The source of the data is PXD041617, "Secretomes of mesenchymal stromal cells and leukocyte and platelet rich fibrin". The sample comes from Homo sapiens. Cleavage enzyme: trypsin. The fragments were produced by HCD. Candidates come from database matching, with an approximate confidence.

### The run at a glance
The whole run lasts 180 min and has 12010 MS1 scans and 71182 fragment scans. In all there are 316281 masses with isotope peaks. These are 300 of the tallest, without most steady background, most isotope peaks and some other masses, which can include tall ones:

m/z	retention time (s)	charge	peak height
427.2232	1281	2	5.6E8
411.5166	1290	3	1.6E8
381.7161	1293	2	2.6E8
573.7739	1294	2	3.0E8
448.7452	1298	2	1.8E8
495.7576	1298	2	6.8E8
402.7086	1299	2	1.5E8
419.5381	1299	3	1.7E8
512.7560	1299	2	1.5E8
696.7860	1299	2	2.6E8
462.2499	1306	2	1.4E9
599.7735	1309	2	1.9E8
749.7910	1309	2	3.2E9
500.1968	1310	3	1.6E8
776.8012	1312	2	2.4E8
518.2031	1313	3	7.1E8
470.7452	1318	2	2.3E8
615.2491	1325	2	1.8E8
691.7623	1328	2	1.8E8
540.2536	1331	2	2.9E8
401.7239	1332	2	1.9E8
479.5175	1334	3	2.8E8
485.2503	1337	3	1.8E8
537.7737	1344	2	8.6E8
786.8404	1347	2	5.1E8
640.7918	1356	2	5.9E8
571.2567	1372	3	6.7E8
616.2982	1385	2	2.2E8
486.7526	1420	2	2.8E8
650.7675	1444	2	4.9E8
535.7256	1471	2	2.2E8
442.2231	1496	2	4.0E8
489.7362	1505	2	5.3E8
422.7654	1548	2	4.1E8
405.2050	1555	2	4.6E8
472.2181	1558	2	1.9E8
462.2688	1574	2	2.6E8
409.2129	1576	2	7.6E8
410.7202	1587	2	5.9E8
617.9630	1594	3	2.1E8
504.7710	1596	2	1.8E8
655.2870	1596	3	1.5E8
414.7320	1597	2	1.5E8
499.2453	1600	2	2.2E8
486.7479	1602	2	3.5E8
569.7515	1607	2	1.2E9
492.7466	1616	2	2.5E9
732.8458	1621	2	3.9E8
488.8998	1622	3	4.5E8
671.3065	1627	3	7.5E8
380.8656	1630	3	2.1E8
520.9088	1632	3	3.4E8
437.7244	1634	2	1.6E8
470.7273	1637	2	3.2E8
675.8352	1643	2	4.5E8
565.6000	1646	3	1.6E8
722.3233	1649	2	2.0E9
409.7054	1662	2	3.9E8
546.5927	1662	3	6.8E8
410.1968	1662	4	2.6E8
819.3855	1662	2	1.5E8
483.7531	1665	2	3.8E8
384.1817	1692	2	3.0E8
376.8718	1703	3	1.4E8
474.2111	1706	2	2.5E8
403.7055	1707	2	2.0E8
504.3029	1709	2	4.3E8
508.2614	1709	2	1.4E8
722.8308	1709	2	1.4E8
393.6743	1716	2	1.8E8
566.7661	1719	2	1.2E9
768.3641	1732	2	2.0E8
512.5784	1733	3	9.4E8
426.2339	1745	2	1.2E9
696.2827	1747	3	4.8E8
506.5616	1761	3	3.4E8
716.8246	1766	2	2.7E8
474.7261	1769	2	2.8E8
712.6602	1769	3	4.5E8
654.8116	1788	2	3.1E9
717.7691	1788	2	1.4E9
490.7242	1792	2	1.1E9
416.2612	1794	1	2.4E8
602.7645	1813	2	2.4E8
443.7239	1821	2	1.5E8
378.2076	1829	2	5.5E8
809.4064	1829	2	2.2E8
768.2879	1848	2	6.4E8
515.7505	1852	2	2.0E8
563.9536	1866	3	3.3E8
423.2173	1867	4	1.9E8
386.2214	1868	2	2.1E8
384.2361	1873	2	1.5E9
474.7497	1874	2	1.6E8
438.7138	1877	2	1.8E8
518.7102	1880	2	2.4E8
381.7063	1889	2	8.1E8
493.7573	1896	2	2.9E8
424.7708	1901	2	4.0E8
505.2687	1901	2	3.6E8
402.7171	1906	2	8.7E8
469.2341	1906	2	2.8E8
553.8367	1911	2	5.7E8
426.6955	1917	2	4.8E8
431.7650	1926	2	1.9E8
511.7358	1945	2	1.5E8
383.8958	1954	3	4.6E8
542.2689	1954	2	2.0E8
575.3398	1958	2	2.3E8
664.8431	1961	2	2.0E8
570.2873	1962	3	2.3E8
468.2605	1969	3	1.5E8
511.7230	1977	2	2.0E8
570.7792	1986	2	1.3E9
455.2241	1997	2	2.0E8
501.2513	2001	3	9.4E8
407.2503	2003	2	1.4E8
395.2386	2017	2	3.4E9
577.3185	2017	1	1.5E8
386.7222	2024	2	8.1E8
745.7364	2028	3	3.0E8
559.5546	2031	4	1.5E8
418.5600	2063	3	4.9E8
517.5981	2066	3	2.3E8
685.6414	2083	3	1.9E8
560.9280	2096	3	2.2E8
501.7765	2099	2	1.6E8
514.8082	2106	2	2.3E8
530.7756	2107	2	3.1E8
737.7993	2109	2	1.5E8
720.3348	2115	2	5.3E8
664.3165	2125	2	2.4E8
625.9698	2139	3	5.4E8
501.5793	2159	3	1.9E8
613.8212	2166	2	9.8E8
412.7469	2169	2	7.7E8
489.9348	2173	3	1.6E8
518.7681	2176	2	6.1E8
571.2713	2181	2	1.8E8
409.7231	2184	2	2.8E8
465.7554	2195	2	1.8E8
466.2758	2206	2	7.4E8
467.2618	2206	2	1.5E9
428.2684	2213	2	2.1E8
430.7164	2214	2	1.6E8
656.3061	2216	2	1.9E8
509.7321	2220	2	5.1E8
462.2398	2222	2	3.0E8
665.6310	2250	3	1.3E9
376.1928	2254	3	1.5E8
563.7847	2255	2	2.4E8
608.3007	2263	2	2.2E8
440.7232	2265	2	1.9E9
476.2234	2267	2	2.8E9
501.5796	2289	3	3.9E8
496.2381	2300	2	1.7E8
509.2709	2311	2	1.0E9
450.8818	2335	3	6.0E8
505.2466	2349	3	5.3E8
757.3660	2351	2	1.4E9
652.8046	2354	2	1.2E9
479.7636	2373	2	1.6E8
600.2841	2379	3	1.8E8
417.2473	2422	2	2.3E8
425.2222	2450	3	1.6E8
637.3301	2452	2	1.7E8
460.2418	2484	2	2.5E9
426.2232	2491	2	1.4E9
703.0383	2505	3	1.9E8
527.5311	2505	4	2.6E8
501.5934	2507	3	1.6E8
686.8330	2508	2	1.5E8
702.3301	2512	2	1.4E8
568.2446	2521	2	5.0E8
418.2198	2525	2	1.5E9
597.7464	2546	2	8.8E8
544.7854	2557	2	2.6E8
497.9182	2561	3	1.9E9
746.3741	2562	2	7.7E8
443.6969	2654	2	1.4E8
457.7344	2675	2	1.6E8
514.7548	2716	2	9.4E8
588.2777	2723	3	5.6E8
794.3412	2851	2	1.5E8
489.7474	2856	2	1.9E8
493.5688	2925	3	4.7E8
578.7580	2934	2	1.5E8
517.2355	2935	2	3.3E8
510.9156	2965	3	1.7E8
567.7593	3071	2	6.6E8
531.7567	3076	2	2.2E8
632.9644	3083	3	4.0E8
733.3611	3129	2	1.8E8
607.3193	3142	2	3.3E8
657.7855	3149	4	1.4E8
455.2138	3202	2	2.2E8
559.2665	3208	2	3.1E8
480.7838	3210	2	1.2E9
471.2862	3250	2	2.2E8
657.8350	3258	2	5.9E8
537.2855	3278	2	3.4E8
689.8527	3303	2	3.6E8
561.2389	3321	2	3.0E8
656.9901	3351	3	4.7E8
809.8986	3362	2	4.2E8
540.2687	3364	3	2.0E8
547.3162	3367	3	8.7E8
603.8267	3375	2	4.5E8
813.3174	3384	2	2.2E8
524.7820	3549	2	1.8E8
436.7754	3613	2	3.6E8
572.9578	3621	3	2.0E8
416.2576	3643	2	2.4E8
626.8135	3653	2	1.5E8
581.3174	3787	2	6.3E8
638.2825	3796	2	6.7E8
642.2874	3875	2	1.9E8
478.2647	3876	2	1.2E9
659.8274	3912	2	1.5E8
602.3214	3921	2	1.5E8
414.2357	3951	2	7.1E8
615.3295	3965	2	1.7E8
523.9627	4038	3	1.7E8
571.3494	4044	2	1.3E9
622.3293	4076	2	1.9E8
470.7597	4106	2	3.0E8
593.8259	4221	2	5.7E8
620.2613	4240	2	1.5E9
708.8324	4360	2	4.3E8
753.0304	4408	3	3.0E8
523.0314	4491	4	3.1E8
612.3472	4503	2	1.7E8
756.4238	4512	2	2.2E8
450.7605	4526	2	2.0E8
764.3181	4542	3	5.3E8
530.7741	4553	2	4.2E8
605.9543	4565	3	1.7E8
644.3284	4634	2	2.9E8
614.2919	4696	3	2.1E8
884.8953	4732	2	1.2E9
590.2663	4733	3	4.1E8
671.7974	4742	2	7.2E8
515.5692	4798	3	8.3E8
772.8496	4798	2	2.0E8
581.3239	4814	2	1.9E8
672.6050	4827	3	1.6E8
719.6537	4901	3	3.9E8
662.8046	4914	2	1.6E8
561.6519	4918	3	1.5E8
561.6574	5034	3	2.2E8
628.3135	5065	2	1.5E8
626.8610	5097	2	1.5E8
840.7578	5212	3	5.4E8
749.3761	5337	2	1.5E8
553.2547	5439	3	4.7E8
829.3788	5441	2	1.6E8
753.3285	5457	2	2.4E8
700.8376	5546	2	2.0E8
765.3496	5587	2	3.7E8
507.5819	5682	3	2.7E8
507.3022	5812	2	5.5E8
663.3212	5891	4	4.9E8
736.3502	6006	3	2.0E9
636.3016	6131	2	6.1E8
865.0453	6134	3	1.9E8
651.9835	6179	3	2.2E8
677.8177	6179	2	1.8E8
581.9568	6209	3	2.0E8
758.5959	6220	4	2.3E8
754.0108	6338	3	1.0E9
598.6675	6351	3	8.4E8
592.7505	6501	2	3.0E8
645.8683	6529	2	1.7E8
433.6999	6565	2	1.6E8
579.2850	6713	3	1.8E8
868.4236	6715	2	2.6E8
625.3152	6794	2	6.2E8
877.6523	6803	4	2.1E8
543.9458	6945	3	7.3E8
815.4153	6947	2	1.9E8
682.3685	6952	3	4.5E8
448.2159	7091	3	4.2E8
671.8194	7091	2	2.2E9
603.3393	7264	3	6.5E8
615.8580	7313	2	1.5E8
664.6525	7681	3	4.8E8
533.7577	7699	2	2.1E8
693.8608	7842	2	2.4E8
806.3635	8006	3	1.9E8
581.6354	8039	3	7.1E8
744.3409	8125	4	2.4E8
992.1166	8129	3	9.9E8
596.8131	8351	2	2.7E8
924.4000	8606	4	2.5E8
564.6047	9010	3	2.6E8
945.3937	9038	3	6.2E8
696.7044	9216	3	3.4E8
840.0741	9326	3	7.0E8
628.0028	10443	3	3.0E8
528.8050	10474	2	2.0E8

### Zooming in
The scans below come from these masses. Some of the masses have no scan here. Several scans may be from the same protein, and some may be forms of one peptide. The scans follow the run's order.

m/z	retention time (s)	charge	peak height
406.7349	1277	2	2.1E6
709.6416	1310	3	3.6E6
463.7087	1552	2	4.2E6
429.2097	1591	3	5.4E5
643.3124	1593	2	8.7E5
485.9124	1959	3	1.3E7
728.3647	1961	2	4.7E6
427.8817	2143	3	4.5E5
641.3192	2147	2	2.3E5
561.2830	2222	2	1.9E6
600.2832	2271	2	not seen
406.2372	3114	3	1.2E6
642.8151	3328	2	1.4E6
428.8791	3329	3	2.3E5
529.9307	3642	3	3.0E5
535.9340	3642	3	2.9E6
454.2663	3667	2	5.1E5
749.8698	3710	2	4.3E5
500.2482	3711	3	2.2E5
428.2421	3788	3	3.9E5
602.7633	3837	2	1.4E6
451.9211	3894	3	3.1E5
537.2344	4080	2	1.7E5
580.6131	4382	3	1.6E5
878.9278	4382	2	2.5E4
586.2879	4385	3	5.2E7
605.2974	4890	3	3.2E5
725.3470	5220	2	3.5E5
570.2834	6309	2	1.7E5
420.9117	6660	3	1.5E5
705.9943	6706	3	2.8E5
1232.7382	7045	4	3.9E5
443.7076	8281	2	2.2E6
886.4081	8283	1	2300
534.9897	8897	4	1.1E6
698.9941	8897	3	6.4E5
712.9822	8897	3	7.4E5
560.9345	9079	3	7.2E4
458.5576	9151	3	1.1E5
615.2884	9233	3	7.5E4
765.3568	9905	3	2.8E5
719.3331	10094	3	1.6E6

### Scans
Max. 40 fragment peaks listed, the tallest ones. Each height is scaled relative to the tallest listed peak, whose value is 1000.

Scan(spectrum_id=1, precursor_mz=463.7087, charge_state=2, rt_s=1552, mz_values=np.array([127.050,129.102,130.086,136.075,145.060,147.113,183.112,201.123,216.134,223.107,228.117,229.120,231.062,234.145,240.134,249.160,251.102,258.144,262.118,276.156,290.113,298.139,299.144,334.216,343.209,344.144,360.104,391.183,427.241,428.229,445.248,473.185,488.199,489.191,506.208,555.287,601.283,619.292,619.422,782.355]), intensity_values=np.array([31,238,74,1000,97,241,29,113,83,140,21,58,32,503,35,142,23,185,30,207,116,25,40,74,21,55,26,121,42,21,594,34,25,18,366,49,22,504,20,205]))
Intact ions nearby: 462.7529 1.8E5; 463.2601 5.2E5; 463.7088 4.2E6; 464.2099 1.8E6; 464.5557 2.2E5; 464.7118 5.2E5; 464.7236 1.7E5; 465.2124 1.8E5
ID: GSYLDDEK - firm
Fragment assignments:
136.075: Y immonium
619.292: y5
506.208: y4
147.113: y1
129.102: y1-H2O
276.156: y2
782.355: y6
258.144: y2-H2O
223.107: internal-SY-CO
391.183: y3
290.113: b3-H2O
201.123: internal-LD-CO
145.060: b2
130.086: y1-NH3
229.120: internal-LD
344.144: internal-LDD
473.185: internal-LDDE
231.062: internal-DD
127.050: b2-H2O
360.104: internal-DDE
488.199: y4-H2O
251.102: internal-SY
601.283: y5-H2O

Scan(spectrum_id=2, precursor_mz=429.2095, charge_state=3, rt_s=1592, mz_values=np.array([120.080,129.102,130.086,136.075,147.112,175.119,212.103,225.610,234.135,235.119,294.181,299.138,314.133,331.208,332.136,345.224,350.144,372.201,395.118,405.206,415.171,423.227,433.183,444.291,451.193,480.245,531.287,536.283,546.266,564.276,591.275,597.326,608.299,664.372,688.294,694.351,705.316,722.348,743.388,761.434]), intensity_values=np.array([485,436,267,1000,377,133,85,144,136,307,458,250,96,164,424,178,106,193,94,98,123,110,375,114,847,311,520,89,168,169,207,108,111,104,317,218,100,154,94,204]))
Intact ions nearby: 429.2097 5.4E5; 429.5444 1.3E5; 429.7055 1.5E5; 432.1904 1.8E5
ID: HPDTLNQGEFK - firm
Fragment assignments:
451.193: b4
120.080: F immonium
294.181: y2
129.102: y1-H2O
332.136: b3-H2O
147.112: y1
433.183: b4-H2O
480.245: y4
235.119: b2
130.086: y1-NH3
591.275: y5-NH3
564.276: b5
546.266: b5-H2O
722.348: y6
608.299: y5
423.227: y3
350.144: b3
705.316: y6-NH3
314.133: internal-PDT
536.283: a5

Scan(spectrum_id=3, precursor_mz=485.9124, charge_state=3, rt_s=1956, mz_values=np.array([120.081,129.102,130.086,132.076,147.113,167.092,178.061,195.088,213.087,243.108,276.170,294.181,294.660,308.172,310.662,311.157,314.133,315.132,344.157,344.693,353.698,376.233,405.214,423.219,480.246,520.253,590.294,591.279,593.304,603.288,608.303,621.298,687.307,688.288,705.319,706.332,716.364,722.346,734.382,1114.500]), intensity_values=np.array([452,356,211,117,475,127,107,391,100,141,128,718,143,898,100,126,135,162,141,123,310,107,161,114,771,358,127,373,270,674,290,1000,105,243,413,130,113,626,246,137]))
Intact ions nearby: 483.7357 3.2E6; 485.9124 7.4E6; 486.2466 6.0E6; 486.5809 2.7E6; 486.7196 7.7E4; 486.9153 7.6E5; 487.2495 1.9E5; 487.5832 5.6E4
Against scan 2, the neutral mass is about 170.11 Da heavier. The peaks in common include scan 2's y1, y2, y3, y4, y5 and y6. Moved by the same mass: scan 2's b3 to 520.253 (b5 here), b4 to 621.298 (b6 here), b5 to 734.382 (b7 here).
ID: LGHPDTLNQGEFK - firm
Fragment assignments:
621.298: b6
308.172: b3
480.246: y4
294.181: y2
603.288: b6-H2O
722.346: y6
147.113: y1
120.081: F immonium
705.319: y6-NH3
195.088: internal-GH
591.279: y5-NH3
520.253: b5
129.102: y1-H2O
608.303: y5
593.304: a6
734.382: b7
130.086: y1-NH3
315.132: internal-QGE
405.214: y3-H2O
243.108: internal-NQ
314.133: internal-PDT
276.170: y2-H2O
590.294: y5-H2O
167.092: internal-GH-CO
311.157: b6^2+
423.219: y3
213.087: internal-PD

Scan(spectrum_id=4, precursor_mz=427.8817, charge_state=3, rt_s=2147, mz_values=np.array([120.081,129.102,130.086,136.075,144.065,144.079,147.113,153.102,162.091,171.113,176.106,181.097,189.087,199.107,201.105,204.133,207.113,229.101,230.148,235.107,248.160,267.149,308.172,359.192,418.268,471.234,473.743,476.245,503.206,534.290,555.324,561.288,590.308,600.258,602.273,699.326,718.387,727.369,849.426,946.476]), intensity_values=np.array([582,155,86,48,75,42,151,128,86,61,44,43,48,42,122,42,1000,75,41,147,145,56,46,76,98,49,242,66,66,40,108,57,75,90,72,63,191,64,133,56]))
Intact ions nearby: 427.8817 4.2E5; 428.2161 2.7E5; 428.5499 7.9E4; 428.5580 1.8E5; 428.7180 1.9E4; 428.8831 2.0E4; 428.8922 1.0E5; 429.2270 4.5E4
ID: SFTPMYHAVTK - firm
Fragment assignments:
207.113: a2
120.081: F immonium
473.743: y8^2+
718.387: y6
129.102: y1-H2O
147.113: y1
235.107: b2
248.160: y2
849.426: y7
201.105: internal-PM-CO
555.324: y5
418.268: y4
600.258: internal-PMYHA
130.086: y1-NH3
229.101: internal-PM
503.206: internal-MYHA
699.326: internal-PMYHAV
171.113: internal-AV
946.476: y8
471.234: internal-YHAV
136.075: Y immonium
308.172: internal-HAV
181.097: internal-TP-H2O
199.107: internal-TP
230.148: y2-H2O

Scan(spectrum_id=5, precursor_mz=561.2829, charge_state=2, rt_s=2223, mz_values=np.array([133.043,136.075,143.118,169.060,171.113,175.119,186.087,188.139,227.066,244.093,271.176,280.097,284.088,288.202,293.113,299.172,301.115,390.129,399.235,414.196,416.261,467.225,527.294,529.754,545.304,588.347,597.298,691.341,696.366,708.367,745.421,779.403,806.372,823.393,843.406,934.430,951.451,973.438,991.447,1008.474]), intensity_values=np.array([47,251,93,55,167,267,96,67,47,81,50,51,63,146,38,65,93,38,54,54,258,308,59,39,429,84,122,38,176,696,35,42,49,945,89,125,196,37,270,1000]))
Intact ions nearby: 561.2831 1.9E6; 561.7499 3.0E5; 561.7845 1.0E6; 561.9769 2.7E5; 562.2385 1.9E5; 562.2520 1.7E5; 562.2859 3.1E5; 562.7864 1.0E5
ID: LGQDYEQLR - firm
Fragment assignments:
1008.474: y8
823.393: y6
708.367: y5
545.304: y4
467.225: y7-H2O^2+
991.447: y8-NH3
175.119: y1
416.261: y3
136.075: Y immonium
951.451: y7
171.113: b2
288.202: y2
934.430: y7-NH3
186.087: internal-GQ
143.118: a2
301.115: internal-GQD
244.093: internal-QD
299.172: b3
527.294: y4-H2O
414.196: b4
399.235: y3-NH3
271.176: a3
806.372: y6-NH3
691.341: y5-NH3
293.113: internal-YE

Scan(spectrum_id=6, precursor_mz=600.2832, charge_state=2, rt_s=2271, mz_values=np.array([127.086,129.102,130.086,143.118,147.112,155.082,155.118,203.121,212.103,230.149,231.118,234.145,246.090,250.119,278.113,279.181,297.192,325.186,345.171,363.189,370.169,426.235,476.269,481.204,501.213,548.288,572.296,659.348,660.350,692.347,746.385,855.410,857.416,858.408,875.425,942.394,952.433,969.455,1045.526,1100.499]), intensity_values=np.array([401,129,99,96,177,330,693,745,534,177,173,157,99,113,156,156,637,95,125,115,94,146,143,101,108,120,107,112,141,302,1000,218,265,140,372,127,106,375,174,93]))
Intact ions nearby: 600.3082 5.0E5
ID: VMNYSEIESK - firm
Fragment assignments:
203.121: a2
969.455: y8
692.347: y6
855.410: y7
147.112: y1
231.118: b2
234.145: y2
476.269: y4
129.102: y1-H2O
345.171: y3-H2O
363.189: y3
952.433: y8-NH3
130.086: y1-NH3
1100.499: y9

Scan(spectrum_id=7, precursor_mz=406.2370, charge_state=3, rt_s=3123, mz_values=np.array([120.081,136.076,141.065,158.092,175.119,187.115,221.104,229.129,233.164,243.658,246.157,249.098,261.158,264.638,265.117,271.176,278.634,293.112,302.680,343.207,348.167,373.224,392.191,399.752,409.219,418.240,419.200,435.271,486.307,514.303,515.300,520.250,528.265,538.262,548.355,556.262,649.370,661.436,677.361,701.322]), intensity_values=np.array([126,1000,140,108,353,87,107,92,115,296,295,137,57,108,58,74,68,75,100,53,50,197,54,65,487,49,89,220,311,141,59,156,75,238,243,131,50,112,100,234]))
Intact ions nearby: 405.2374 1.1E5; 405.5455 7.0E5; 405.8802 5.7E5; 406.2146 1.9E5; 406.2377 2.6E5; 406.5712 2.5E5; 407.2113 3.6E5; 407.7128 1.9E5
ID: [Glu->pyro-Glu]-EHVAHLLFLR - fair
Fragment assignments:
175.119: y1
548.355: y4
435.271: y3
249.098: b2
556.262: b5
120.081: F immonium
661.436: y5
158.092: y1-NH3
221.104: a2
419.200: b4
528.265: a5
271.176: y2-NH3
278.634: b5^2+
399.752: y6^2+
348.167: b3
418.240: y3-NH3

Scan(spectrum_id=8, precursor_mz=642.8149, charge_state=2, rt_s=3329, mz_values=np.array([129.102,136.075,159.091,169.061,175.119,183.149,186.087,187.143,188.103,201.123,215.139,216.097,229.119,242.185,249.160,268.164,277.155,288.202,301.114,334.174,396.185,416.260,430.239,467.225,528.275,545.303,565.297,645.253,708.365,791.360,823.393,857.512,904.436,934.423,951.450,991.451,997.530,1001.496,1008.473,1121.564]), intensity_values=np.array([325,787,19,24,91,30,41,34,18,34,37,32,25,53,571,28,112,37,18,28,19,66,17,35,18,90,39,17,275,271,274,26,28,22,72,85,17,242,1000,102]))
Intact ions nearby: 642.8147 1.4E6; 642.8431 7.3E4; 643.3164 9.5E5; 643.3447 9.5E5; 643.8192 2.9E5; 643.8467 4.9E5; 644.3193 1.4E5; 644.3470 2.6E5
Relative to scan 5, the neutral mass is about 163.06 Da heavier. Shared peaks include scan 5's y1, y2, y3, y4, y5, y6, y7 and y8. Shifted by that mass: that scan's b2 to 334.174 (b3 here).
ID: YLGQDYEQLR - firm
Fragment assignments:
1008.473: y8
136.075: Y immonium
249.160: a2
708.365: y5
823.393: y6
277.155: b2
1121.564: y9
175.119: y1
545.303: y4
991.451: y8-NH3
951.450: y7
416.260: y3
186.087: internal-GQ
288.202: y2
467.225: y7-H2O^2+
334.174: b3
934.423: y7-NH3
301.114: internal-GQD
528.275: y4-NH3

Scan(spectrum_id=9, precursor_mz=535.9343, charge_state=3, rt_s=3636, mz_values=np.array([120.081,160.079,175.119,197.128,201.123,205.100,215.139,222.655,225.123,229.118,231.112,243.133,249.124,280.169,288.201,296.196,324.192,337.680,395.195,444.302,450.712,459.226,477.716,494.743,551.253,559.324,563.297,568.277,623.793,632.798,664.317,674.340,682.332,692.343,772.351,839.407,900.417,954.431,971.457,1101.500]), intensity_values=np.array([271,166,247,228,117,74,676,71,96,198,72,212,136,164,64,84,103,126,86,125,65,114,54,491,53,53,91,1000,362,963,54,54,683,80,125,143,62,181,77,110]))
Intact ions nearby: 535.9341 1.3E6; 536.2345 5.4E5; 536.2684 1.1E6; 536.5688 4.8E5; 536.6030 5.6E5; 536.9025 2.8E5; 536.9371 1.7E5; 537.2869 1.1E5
ID: ELVEFAQDDDRLR - firm
Fragment assignments:
568.277: y9^2+
632.798: y10^2+
682.332: y11^2+
215.139: a2
494.743: y8^2+
623.793: y10-H2O^2+
120.081: F immonium
175.119: y1
243.133: b2
229.118: internal-VE
280.169: y4^2+
337.680: y5^2+
772.351: y6-NH3
444.302: y3
201.123: internal-VE-CO
459.226: y7^2+
324.192: b3-H2O
225.123: b2-H2O
395.195: y6^2+
971.457: y8-NH3
222.655: y3^2+
450.712: y7-NH3^2+
288.201: y2
900.417: y7-NH3
559.324: y4
Likely co-fragmented peptide: MTGSEFDFEEMKR (3+), giving y4 563.297, y5 692.343, y6 839.407, y7 954.431, y8 1101.500

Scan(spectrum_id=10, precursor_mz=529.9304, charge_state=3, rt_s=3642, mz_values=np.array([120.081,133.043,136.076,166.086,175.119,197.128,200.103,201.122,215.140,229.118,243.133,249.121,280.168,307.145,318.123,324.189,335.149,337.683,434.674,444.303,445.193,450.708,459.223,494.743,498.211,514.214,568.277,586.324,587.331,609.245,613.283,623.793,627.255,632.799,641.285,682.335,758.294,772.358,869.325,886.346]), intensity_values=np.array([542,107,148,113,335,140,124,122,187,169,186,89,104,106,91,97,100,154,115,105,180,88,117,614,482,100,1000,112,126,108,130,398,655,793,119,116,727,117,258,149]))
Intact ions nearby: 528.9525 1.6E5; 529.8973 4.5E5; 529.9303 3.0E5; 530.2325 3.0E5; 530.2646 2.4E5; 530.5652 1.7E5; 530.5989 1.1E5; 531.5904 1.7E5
Compared with scan 9, this peptide measures about 18.01 Da lighter. Shared peaks include scan 9's y3, y4^2+, y5^2+, y7^2+, y8^2+, y9^2+, y10^2+ and y11^2+.
ID: [Glu->pyro-Glu]-ELVEFAQDDDRLR - tentative
Fragment assignments:
568.277: y9^2+
632.799: y10^2+
494.743: y8^2+
120.081: F immonium
623.793: y10-H2O^2+
175.119: y1
229.118: internal-VE
337.683: y5^2+
197.128: a2
200.103: internal-AQ
201.122: internal-VE-CO
459.223: y7^2+
772.358: y6-NH3
682.335: y11^2+
444.303: y3
280.168: y4^2+
324.189: b3
450.708: y7-NH3^2+

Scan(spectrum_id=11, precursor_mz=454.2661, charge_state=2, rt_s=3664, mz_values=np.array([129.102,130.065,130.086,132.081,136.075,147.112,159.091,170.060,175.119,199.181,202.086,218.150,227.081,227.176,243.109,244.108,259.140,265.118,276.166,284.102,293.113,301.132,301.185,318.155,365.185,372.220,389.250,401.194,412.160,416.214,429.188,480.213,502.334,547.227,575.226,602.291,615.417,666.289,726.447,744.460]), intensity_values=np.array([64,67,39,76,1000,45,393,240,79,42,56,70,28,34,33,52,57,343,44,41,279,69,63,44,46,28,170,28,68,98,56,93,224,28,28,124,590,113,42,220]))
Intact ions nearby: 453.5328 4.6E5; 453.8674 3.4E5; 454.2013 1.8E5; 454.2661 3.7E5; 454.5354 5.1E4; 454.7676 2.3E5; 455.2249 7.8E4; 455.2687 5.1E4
ID: YELIITR - firm
Fragment assignments:
136.075: Y immonium
615.417: y5
265.118: a2
293.113: b2
502.334: y4
744.460: y6
389.250: y3
175.119: y1
259.140: y2-NH3
276.166: y2
199.181: internal-LI-CO
726.447: y6-H2O
227.176: internal-LI
372.220: y3-NH3

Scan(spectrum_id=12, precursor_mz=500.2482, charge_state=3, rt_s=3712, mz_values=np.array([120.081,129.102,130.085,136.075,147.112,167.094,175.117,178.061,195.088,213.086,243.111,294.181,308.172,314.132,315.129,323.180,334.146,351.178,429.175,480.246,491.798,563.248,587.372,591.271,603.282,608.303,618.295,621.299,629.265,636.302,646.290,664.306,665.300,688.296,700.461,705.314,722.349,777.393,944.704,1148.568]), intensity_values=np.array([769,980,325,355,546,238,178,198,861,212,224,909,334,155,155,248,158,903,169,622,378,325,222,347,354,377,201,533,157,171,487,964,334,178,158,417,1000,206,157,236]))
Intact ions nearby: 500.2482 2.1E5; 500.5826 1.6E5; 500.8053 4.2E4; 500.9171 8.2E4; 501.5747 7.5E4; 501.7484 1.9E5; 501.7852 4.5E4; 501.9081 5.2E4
Relative to scan 3, the neutral mass is about 43.01 Da heavier. Recurring here: that scan's y1, y2, y4, y5 and y6. Shifted by that mass: scan 3's b3 to 351.178, b6 to 664.306, b7 to 777.393.
ID: [Carbamyl]-LGHPDTLNQGEFK - good
Fragment assignments:
722.349: y6
129.102: a1
664.306: b6
294.181: y2
351.178: b3
195.088: internal-GH
120.081: F immonium
480.246: y4
147.112: y1
646.290: b6-H2O
705.314: y6-NH3
608.303: y5
603.282: b11^2+
591.271: y5-NH3
130.085: y1-NH3
323.180: a3
167.094: internal-GH-CO
1148.568: y10
243.111: internal-NQ
213.086: internal-PD
777.393: b7
429.175: internal-NQGE
315.129: internal-QGE

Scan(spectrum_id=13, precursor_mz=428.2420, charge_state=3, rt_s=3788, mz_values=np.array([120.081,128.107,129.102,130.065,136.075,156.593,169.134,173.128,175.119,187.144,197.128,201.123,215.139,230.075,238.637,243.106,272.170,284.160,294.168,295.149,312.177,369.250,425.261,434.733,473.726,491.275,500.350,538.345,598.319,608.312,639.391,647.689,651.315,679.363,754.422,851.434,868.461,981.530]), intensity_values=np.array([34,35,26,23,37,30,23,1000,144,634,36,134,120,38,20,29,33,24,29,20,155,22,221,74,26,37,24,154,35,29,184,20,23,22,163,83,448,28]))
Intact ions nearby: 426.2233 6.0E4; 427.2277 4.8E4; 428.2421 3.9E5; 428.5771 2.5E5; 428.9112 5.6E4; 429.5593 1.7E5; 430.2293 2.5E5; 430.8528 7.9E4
ID: SLTLNDTLLHR - firm
Fragment assignments:
173.128: a2
187.144: internal-LT-CO
868.461: y7
425.261: y3
639.391: y5
754.422: y6
312.177: y2
538.345: y4
175.119: y1
201.123: b2
215.139: internal-LT
851.434: y7-NH3
434.733: y7^2+
230.075: internal-ND
491.275: y8^2+
197.128: internal-LT-H2O
156.593: y2^2+
294.168: y2-H2O
284.160: b3-H2O
295.149: y2-NH3

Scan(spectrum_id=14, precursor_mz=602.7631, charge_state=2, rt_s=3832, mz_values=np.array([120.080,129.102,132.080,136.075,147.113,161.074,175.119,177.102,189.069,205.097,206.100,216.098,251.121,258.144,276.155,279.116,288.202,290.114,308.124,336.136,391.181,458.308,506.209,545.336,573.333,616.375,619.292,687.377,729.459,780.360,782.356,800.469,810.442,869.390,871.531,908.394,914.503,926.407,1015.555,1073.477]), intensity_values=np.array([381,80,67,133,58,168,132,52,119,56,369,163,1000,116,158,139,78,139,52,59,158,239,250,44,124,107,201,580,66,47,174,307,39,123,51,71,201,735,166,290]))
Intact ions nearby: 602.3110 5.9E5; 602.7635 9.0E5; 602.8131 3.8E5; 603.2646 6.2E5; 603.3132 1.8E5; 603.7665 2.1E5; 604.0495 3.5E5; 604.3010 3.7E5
Compared with scan 1, the neutral mass is about 278.11 Da heavier. Shared peaks include that scan's y1, y2, y3, y4, y5 and y6.
ID: MFGSYLDDEK - firm
Fragment assignments:
251.121: a2
926.407: y8
120.080: F immonium
1073.477: y9
506.209: y4
619.292: y5
782.356: y6
276.155: y2
391.181: y3
279.116: b2
290.114: internal-GSY-H2O
136.075: Y immonium
869.390: y7
258.144: y2-H2O
129.102: y1-H2O
908.394: y8-H2O
336.136: b3
147.113: y1
205.097: internal-FG
177.102: internal-FG-CO
308.124: internal-GSY

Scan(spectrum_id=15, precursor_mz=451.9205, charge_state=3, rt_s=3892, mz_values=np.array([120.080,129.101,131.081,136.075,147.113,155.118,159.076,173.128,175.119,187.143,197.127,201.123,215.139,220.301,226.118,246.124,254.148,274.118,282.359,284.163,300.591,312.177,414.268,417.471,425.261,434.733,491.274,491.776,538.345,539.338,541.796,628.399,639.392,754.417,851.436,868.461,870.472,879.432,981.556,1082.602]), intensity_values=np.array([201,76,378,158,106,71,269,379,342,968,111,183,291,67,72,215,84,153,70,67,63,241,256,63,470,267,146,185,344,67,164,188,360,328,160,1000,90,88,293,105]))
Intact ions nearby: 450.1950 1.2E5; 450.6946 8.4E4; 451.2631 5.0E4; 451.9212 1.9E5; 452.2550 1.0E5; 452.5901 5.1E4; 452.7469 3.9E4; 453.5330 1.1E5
Compared with scan 13, this peptide measures about 71.04 Da heavier. The peaks in common include that scan's y2, y3, y4, y5, y6, y7, y7^2+ and y8^2+.
ID: ASLTLNDTLLHR - firm
Fragment assignments:
868.461: y7
187.143: internal-LT-CO
425.261: y3
173.128: internal-SL-CO
131.081: a2
639.392: y5
538.345: y4
175.119: y1
754.417: y6
215.139: internal-LT
159.076: b2
434.733: y7^2+
312.177: y2
201.123: internal-SL
541.796: y9^2+
851.436: y7-NH3
491.274: y8^2+
197.127: internal-LT-H2O
1082.602: y9
254.148: b3-H2O

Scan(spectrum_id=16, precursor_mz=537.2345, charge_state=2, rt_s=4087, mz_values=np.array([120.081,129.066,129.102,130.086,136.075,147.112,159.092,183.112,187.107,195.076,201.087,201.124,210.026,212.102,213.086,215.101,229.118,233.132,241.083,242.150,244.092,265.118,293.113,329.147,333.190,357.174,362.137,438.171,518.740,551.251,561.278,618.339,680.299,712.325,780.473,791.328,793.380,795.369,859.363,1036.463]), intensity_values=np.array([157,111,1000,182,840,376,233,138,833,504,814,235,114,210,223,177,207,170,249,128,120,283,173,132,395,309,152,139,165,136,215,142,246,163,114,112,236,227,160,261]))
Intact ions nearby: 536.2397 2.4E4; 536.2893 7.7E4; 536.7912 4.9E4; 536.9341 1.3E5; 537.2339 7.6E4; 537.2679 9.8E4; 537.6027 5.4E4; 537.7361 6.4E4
ID: DVM[Oxidation]YTDWK - firm
Fragment assignments:
129.102: y1-H2O
136.075: Y immonium
187.107: a2
333.190: y2
147.112: y1
159.092: W immonium
130.086: y1-NH3
215.101: b2
712.325: y5
859.363: y6
362.137: b3

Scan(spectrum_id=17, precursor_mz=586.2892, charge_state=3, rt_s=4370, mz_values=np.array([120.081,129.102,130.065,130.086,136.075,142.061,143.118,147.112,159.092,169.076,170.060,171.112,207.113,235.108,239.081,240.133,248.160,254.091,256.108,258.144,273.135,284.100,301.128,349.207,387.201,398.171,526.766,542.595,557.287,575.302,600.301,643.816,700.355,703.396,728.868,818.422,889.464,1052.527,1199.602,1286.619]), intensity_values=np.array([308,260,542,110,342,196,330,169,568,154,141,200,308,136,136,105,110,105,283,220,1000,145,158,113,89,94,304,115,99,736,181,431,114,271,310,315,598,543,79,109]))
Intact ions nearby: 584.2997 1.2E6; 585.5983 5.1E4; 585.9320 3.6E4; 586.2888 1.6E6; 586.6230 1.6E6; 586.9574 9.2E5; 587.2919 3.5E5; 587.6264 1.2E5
ID: NWGLSFYADKPETTK - firm
Fragment assignments:
273.135: a2
575.302: y5
889.464: y8
159.092: W immonium
1052.527: y9
643.816: y11^2+
136.075: Y immonium
143.118: internal-GL-CO
818.422: y7
728.868: y13^2+
120.081: F immonium
207.113: internal-SF-CO
526.766: y9^2+
703.396: y6
129.102: y1-H2O
258.144: internal-GLS
171.112: internal-GL
600.301: y10^2+
147.112: y1
301.128: b2
284.100: b2-NH3
235.108: internal-SF
700.355: y12^2+
349.207: y3
248.160: y2
130.086: y1-NH3
1286.619: y11
240.133: internal-GLS-H2O
557.287: y5-H2O
398.171: internal-SFY
1199.602: y10

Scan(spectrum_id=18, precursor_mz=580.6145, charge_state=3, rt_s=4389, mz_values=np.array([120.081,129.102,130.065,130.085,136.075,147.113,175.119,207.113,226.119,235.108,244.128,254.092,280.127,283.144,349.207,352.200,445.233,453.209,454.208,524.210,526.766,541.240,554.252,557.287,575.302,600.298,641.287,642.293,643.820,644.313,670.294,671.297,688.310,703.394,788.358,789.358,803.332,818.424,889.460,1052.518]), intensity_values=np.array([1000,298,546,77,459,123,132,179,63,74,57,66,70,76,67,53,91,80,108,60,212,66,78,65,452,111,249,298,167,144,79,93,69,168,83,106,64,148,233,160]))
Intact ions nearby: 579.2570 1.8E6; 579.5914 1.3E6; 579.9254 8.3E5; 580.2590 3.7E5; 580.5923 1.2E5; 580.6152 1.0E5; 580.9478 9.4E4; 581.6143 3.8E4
Against scan 17, this peptide measures about 17.02 Da lighter. Shared peaks include that scan's y5, y6, y7, y8, y9, y9^2+, y10^2+ and y11^2+.
ID: N[Ammonia-loss]WGLSFYADKPETTK - fair
Fragment assignments:
120.081: F immonium
136.075: Y immonium
575.302: y5
129.102: y1-H2O
889.460: y8
526.766: y9^2+
207.113: internal-SF-CO
703.394: y6
643.820: y11^2+
1052.518: y9
818.424: y7
147.113: y1
600.298: y10^2+
454.208: b4
445.233: y8^2+
788.358: b14-H2O^2+
670.294: b6-H2O
130.085: y1-NH3
235.108: internal-SF
688.310: b6
349.207: y3
541.240: b5
557.287: y5-H2O
524.210: b5-NH3
244.128: internal-DK
352.200: y6^2+

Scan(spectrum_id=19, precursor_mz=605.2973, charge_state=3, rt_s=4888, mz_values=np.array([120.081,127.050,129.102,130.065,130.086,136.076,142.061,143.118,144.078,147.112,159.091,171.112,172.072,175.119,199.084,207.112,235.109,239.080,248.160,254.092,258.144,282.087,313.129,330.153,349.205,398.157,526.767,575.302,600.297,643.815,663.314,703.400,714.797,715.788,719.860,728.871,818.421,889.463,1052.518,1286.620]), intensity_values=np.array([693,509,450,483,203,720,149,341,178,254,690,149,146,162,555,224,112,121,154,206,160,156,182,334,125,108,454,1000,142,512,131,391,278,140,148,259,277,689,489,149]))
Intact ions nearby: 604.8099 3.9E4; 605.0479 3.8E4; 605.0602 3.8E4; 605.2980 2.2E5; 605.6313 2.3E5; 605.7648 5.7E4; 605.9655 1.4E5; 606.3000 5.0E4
Compared with scan 17, this peptide measures about 57.02 Da heavier. Shared peaks include scan 17's y7, y8, y9, y9^2+, y10^2+, y11, y11^2+ and y13^2+.
ID: [Carbamidomethyl]-NWGLSFYADKPETTK - good
Fragment assignments:
575.302: y5
136.076: Y immonium
120.081: F immonium
159.091: W immonium
889.463: y8
643.815: y11^2+
1052.518: y9
526.767: y9^2+
129.102: y1-H2O
703.400: y6
143.118: internal-GL-CO
330.153: a2
818.421: y7
728.871: y13^2+
147.112: y1
207.112: internal-SF-CO
130.086: y1-NH3
144.078: a1
258.144: internal-GLS
248.160: y2
171.112: internal-GL
1286.620: y11
719.860: y13-H2O^2+
172.072: b1
600.297: y10^2+
349.205: y3
235.109: internal-SF

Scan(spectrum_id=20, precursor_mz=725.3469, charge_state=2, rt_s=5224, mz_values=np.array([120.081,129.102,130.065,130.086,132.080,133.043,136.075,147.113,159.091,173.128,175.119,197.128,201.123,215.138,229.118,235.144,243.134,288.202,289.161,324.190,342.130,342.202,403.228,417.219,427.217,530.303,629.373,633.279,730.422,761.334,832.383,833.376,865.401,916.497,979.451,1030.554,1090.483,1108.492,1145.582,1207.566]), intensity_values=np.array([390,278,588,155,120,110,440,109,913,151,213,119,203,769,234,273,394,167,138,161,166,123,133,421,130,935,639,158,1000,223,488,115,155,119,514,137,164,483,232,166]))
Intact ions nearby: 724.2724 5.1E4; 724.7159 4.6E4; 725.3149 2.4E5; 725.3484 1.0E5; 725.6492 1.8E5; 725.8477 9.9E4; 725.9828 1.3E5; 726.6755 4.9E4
Relative to scan 9, the neutral mass is about 156.10 Da lighter. Recurring here: that scan's b2. Moved by the same mass: that scan's y3 to 288.202 (y2 here), y4 to 403.228 (y3 here).
ID: ELVEFAQDDDRL - firm
Fragment assignments:
215.138: a2
979.451: y8
832.383: y7
1108.492: y9
243.134: b2
120.081: F immonium
761.334: y6
288.202: y2
1207.566: y10
1090.483: y9-H2O
324.190: b3-H2O
633.279: y5
403.228: y3
342.202: b3

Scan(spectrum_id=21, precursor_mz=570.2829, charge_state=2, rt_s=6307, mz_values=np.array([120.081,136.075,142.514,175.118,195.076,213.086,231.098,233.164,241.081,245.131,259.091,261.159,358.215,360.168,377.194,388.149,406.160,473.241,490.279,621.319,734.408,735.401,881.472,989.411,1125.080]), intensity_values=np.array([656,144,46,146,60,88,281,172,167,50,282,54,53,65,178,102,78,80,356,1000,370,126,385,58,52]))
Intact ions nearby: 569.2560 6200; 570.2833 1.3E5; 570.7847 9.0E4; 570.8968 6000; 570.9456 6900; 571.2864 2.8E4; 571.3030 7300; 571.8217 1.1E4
ID: EEFIMLMAR - firm
Fragment assignments:
621.319: y5
120.081: F immonium
881.472: y7
734.408: y6
490.279: y4
259.091: b2
231.098: a2
377.194: y3
233.164: internal-FI-CO
241.081: b2-H2O
175.118: y1
388.149: b3-H2O
406.160: b3
360.168: y3-NH3
261.159: internal-FI
358.215: internal-IML
245.131: internal-IM

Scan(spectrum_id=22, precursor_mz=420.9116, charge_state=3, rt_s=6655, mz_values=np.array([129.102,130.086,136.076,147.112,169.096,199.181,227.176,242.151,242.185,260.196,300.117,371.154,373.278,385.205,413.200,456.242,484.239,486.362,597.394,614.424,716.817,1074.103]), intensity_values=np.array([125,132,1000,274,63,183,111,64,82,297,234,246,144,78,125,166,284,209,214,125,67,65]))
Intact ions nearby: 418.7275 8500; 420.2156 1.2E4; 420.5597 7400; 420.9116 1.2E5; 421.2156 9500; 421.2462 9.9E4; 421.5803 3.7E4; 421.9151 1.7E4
ID: APSDLYQIILK - firm
Fragment assignments:
136.076: Y immonium
260.196: y2
484.239: b5
147.112: y1
371.154: b4
300.117: internal-PSD
597.394: y5-NH3
486.362: y4
199.181: internal-II-CO
456.242: a5
373.278: y3
130.086: y1-NH3
614.424: y5
129.102: y1-H2O
413.200: internal-PSDL
227.176: internal-II
242.185: y2-H2O
242.151: internal-QI
169.096: b2

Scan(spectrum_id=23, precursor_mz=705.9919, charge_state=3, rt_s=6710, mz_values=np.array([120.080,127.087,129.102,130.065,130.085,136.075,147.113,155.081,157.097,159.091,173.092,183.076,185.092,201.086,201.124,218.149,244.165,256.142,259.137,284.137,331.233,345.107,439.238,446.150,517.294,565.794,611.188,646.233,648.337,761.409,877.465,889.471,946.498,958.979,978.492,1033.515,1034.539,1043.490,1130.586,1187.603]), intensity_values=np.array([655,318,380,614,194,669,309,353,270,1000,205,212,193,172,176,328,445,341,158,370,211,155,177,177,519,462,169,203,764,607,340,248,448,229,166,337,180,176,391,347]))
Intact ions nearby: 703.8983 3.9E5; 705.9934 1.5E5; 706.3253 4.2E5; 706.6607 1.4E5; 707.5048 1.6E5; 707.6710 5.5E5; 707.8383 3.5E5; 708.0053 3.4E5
ID: EATNDDPWGPSGQLMGEIAK - firm
Fragment assignments:
159.091: W immonium
648.337: y6
761.409: y7
517.294: y5
565.794: y11^2+
946.498: y9
1130.586: y11
129.102: y1-H2O
284.137: internal-PW
155.081: internal-GP
1187.603: y12
256.142: internal-PW-CO
1033.515: y10
218.149: y2
127.087: internal-GP-CO
147.113: y1
157.097: internal-PS-CO
889.471: y8
183.076: b2-H2O
331.233: y3
173.092: a2
646.233: b6
130.085: y1-NH3
185.092: internal-PS
446.150: internal-TNDD
201.124: y2-NH3
201.086: b2

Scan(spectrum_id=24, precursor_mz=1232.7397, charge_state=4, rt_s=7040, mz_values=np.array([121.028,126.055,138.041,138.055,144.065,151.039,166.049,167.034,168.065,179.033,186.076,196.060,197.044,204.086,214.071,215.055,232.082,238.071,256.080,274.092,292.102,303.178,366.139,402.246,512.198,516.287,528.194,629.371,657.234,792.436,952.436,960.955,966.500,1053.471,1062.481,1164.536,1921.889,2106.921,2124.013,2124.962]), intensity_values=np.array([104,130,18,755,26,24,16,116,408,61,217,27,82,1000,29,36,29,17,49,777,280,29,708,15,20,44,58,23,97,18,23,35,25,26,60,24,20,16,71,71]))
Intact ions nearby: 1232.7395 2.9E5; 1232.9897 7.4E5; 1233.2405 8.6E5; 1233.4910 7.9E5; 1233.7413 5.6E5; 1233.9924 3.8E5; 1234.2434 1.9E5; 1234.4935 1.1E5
ID: none found

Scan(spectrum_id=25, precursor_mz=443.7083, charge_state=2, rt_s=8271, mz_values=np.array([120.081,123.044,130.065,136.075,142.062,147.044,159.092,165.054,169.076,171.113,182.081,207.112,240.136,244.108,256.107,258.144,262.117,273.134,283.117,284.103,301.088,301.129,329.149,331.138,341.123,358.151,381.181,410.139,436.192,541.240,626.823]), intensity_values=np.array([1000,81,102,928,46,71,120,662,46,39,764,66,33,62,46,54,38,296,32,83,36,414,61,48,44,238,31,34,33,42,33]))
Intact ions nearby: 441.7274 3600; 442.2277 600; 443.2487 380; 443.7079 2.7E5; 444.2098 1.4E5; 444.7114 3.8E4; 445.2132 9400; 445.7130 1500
Against scan 17, this peptide measures about 870.44 Da lighter. Shared peaks include that scan's b2. Moved by the same mass: that scan's y9 to 182.081 (y1 here), y10 to 329.149 (y2 here).
ID: NWGLSFY - good
Fragment assignments:
120.081: F immonium
136.075: Y immonium
182.081: y1
301.129: b2
273.134: a2
358.151: b3
159.092: W immonium
284.103: b2-NH3
244.108: internal-WG
329.149: y2
258.144: internal-GLS
341.123: b3-NH3
541.240: b5-NH3
171.113: internal-GL
240.136: internal-GLS-H2O
283.117: b2-H2O

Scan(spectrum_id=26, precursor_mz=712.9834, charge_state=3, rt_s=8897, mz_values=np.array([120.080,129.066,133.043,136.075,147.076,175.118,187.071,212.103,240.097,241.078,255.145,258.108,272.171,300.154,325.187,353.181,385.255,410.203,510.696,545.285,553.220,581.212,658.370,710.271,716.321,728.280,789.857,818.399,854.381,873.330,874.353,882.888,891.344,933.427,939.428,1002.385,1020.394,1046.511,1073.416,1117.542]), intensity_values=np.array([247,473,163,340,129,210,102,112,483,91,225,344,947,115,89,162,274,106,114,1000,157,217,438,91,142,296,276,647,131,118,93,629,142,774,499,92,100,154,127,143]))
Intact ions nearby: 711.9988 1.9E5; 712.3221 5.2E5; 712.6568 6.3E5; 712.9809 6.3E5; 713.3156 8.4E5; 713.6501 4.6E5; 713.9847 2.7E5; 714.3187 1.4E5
ID: EQLGEFYEALDC[Carbamidomethyl]LC[Carbamidomethyl]IPR plus an aluminium ion in place of three protons (+23.958 Da), site not determined - good
Fragment assignments:
545.285: y4
272.171: y2
933.427: y7
818.399: y6
240.097: b2-H2O
658.370: y5
258.108: b2
136.075: Y immonium
728.280: b6
385.255: y3
120.080: F immonium
255.145: y2-NH3
581.212: b5
175.118: y1
133.043: C(cam) immonium
353.181: b3-H2O
553.220: a5
1046.511: y8
1117.542: y9
891.344: b7
1073.416: b9-H2O
873.330: b7-H2O
300.154: internal-ALD
410.203: b4-H2O
1020.394: b8
1002.385: b8-H2O
710.271: b6-H2O
241.078: b2-NH3

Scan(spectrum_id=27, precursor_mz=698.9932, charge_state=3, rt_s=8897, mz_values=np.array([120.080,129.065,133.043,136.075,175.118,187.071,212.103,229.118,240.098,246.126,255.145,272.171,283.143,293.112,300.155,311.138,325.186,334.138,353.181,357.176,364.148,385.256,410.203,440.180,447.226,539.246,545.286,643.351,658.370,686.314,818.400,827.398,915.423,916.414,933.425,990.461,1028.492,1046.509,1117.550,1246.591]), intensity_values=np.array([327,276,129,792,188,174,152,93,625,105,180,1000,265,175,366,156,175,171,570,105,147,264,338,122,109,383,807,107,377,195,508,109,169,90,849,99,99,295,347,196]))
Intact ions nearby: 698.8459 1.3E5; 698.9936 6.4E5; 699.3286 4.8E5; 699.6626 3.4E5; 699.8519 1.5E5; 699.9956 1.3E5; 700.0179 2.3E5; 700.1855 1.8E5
Against scan 26, the neutral mass is about 41.97 Da lighter. The peaks in common include that scan's y2, y3, y4, y5, y6, y7, y8 and y9. Moved by the same mass: that scan's b5 to 539.246, b6 to 686.314.
ID: EQLGE[Dehydrated]FYEALDC[Carbamidomethyl]LC[Carbamidomethyl]IPR - tentative; or EQLGEFYE[Dehydrated]ALDC[Carbamidomethyl]LC[Carbamidomethyl]IPR - speculative; or E[Dehydrated]QLGEFYEALDC[Carbamidomethyl]LC[Carbamidomethyl]IPR - speculative
The doubt is over which residue is modified.
Fragment assignments, assuming the first:
272.171: y2
933.425: y7
545.286: y4
136.075: Y immonium
240.098: b2-H2O
353.181: b3-H2O
818.400: y6
539.246: b5
658.370: y5
300.155: internal-ALD
1117.550: y9
410.203: b4-H2O
120.080: F immonium
1046.509: y8
283.143: internal-FY-CO
385.256: y3
1246.591: y10
686.314: b6
175.118: y1
255.145: y2-NH3
293.112: internal-YE
915.423: y7-H2O
311.138: internal-FY
364.148: internal-YEA
133.043: C(cam) immonium
440.180: internal-FYE
1028.492: y8-H2O
229.118: internal-LD

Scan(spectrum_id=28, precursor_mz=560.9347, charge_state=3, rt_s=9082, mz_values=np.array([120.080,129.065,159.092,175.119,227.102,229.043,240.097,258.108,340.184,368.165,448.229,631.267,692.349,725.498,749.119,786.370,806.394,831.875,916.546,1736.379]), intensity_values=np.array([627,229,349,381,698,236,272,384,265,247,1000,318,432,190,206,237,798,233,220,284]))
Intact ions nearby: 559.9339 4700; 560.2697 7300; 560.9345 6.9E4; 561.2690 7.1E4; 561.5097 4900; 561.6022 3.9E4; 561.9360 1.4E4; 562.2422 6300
ID: EQFPELMNMLWSR - firm
Fragment assignments:
448.229: y3
806.394: y6
227.102: internal-PE
120.080: F immonium
692.349: y5
258.108: b2
175.119: y1
159.092: W immonium
631.267: b5
240.097: b2-H2O
340.184: internal-PEL

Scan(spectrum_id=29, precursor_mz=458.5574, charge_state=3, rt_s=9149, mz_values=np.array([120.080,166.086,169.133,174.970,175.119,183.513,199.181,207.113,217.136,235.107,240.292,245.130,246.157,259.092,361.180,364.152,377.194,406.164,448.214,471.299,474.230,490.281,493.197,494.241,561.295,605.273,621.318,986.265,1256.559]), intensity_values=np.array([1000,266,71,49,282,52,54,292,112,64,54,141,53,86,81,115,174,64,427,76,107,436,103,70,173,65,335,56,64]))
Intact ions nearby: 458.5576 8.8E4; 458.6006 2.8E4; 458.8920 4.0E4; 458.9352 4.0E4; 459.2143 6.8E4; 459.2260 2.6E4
Compared with scan 21, this peptide measures about 234.10 Da heavier. The peaks in common include that scan's y1, y3, y4 and y5. Shifted by that mass: that scan's b2 to 493.197 (b4 here).
ID: SFEEFIMLMAR - firm
Fragment assignments:
120.080: F immonium
490.281: y4
621.318: y5
207.113: a2
175.119: y1
377.194: y3
245.130: internal-IM
364.152: b3
217.136: internal-IM-CO
493.197: b4
259.092: internal-EE
406.164: internal-FEE
235.107: b2
246.157: y2

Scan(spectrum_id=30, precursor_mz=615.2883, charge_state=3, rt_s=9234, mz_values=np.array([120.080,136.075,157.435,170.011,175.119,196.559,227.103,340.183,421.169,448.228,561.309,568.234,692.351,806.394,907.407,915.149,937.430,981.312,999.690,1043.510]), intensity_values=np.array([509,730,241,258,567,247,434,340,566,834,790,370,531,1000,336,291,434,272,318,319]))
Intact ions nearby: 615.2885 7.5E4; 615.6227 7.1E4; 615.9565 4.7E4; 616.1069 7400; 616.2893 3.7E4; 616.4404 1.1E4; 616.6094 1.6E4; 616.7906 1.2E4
Against scan 28, this peptide measures about 163.06 Da heavier. Shared peaks include that scan's y1, y3, y5 and y6. Shifted by that mass: scan 28's b2 to 421.169 (b3 here).
ID: YEQFPELMNMLWSR - firm
Fragment assignments:
806.394: y6
448.228: y3
561.309: y4
136.075: Y immonium
175.119: y1
421.169: b3
692.351: y5
120.080: F immonium
227.103: internal-PE
937.430: y7
568.234: b4
340.183: internal-PEL
907.407: b7

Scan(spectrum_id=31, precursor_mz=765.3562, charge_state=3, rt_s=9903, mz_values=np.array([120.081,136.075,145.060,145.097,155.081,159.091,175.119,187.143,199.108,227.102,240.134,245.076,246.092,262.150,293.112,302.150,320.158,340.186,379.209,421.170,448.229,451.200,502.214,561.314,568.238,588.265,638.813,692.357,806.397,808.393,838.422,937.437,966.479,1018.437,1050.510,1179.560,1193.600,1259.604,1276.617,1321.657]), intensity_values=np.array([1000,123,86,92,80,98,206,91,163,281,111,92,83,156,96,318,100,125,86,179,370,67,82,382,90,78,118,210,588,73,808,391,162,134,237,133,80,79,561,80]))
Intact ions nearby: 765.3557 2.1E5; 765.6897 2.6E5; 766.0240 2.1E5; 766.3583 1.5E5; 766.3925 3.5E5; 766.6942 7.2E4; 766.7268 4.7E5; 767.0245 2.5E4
Against scan 30, the neutral mass is about 450.20 Da heavier. The peaks in common include scan 30's y1, y3, y4, y5, y6 and y7. Moved by the same mass: scan 30's b4 to 1018.437 (b8 here).
ID: ATFMYEQFPELMNMLWSR - firm
Fragment assignments:
120.081: F immonium
806.397: y6
1276.617: y10
937.437: y7
561.314: y4
448.229: y3
302.150: b3-H2O
227.102: internal-PE
1050.510: y8
692.357: y5
175.119: y1
421.170: internal-YEQ
199.108: internal-PE-CO
262.150: y2
1018.437: b8
1179.560: y9
340.186: internal-PEL
136.075: Y immonium
638.813: y10^2+
320.158: b3
159.091: W immonium
293.112: internal-YE
145.097: a2
568.238: internal-YEQF
246.092: internal-MN
155.081: b2-H2O
1259.604: y10-NH3
451.200: b4

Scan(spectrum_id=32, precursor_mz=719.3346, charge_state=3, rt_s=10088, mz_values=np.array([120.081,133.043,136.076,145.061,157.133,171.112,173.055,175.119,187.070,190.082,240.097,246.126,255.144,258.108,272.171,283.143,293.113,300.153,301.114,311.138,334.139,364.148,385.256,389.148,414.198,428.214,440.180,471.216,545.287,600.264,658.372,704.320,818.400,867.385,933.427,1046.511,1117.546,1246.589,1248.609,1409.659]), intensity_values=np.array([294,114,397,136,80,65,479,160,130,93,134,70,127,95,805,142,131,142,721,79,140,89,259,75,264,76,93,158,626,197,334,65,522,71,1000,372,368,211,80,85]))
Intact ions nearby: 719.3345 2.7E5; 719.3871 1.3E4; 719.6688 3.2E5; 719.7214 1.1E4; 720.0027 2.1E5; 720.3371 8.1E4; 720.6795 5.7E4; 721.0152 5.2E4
Against scan 26, the neutral mass is about 19.05 Da heavier. The peaks in common include that scan's y2, y3, y4, y5, y6, y7, y8 and y9. Shifted by that mass: scan 26's b5 to 600.264.
ID: [Carbamyl]-EQLGEFYEALDC[Carbamidomethyl]LC[Carbamidomethyl]IPR - good
Fragment assignments:
933.427: y7
272.171: y2
301.114: b2
545.287: y4
818.400: y6
173.055: b1
136.076: Y immonium
1046.511: y8
1117.546: y9
658.372: y5
120.081: F immonium
414.198: b3
385.256: y3
1246.589: y10
600.264: b5
175.119: y1
471.216: b4
283.143: internal-FY-CO
300.153: internal-LGE
334.139: internal-GEF
145.061: a1
293.113: internal-YE
187.070: internal-GE
255.144: y2-NH3
133.043: C(cam) immonium
440.180: internal-EFY
364.148: internal-YEA
1409.659: y11
311.138: internal-FY
428.214: internal-QLGE
389.148: internal-LDC[Carbamidomethyl]
171.112: internal-LG

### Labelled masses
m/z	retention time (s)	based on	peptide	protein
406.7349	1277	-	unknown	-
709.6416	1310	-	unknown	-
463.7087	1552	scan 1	GSYLDDEK	ORM2
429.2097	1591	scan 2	HPDTLNQGEFK	S100A9
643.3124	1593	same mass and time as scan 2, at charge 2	HPDTLNQGEFK	S100A9
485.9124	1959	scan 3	LGHPDTLNQGEFK	S100A9
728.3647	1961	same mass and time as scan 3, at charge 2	LGHPDTLNQGEFK	S100A9
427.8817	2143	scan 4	SFTPMYHAVTK	GSR
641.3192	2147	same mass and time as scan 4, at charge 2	SFTPMYHAVTK	GSR
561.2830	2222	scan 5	LGQDYEQLR	CAPN1
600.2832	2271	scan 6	VMNYSEIESK	CLINT1
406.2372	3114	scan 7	[Glu->pyro-Glu]-EHVAHLLFLR (uncertain)	ORM2, if the peptide is right
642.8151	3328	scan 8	YLGQDYEQLR	CAPN1
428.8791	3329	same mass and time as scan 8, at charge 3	YLGQDYEQLR	CAPN1
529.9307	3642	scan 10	[Glu->pyro-Glu]-ELVEFAQDDDRLR (uncertain)	CLINT1, if the peptide is right
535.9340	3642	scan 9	ELVEFAQDDDRLR	CLINT1
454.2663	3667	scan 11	YELIITR	CAPN1
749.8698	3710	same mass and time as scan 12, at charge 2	[Carbamyl]-LGHPDTLNQGEFK	S100A9
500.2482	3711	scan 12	[Carbamyl]-LGHPDTLNQGEFK	S100A9
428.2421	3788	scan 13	SLTLNDTLLHR	CAPN1
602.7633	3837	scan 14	MFGSYLDDEK	ORM2
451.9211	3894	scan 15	ASLTLNDTLLHR	CAPN1
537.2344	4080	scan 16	DVM[Oxidation]YTDWK	ORM2
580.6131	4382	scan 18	N[Ammonia-loss]WGLSFYADKPETTK (uncertain)	ORM2, if the peptide is right
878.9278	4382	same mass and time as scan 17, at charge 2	NWGLSFYADKPETTK	ORM2
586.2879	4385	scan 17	NWGLSFYADKPETTK	ORM2
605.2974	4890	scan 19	[Carbamidomethyl]-NWGLSFYADKPETTK	ORM2
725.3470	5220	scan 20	ELVEFAQDDDRL	CLINT1
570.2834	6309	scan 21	EEFIMLMAR	S100A9
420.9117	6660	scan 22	APSDLYQIILK	CAPN1
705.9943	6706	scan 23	EATNDDPWGPSGQLMGEIAK	CLINT1
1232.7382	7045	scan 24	unknown	-
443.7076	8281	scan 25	NWGLSFY	ORM2
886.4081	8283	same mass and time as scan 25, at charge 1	NWGLSFY	ORM2
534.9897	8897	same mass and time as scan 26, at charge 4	EQLGEFYEALDC[Carbamidomethyl]LC[Carbamidomethyl]IPR with an aluminium ion in place of three protons (+23.958 Da); the site is not settled	ORM2
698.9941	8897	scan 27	EQLGE[Dehydrated]FYEALDC[Carbamidomethyl]LC[Carbamidomethyl]IPR (site uncertain)	ORM2
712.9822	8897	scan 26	EQLGEFYEALDC[Carbamidomethyl]LC[Carbamidomethyl]IPR + an aluminium ion in place of three protons (+23.958 Da) (site open)	ORM2
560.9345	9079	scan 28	EQFPELMNMLWSR	CLINT1
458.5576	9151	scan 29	SFEEFIMLMAR	S100A9
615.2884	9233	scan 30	YEQFPELMNMLWSR	CLINT1
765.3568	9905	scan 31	ATFMYEQFPELMNMLWSR	CLINT1
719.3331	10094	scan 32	[Carbamyl]-EQLGEFYEALDC[Carbamidomethyl]LC[Carbamidomethyl]IPR	ORM2

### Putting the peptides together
- Scans 1, 14, 16, 17, 19, 25, 26, 27 and 32: 6 peptides of Alpha-1-acid glycoprotein 2 (ORM2, P19652). These scans cover residues 129-170 and 172-179 of its 201 residues. Scans 7 and 18 may belong here too.
- Scans 2, 3, 12, 21 and 29: 4 peptides of Protein S100-A9 (S100A9, P06702). These scans cover residues 26-38 and 75-85 of its 114 residues.
- Scans 5, 8, 11, 13, 15 and 22: 6 peptides of Calpain-1 catalytic subunit (CAPN1, P07384). These scans cover residues 37-46, 122-133, 230-240 and 656-662 of its 714 residues.
- Scans 6, 9, 20, 23, 28, 30 and 31: 7 peptides of Clathrin interactor 1 (CLINT1, Q14677). These scans cover residues 18-27, 30-67 and 134-146 of its 625 residues. Scan 10 may belong here too.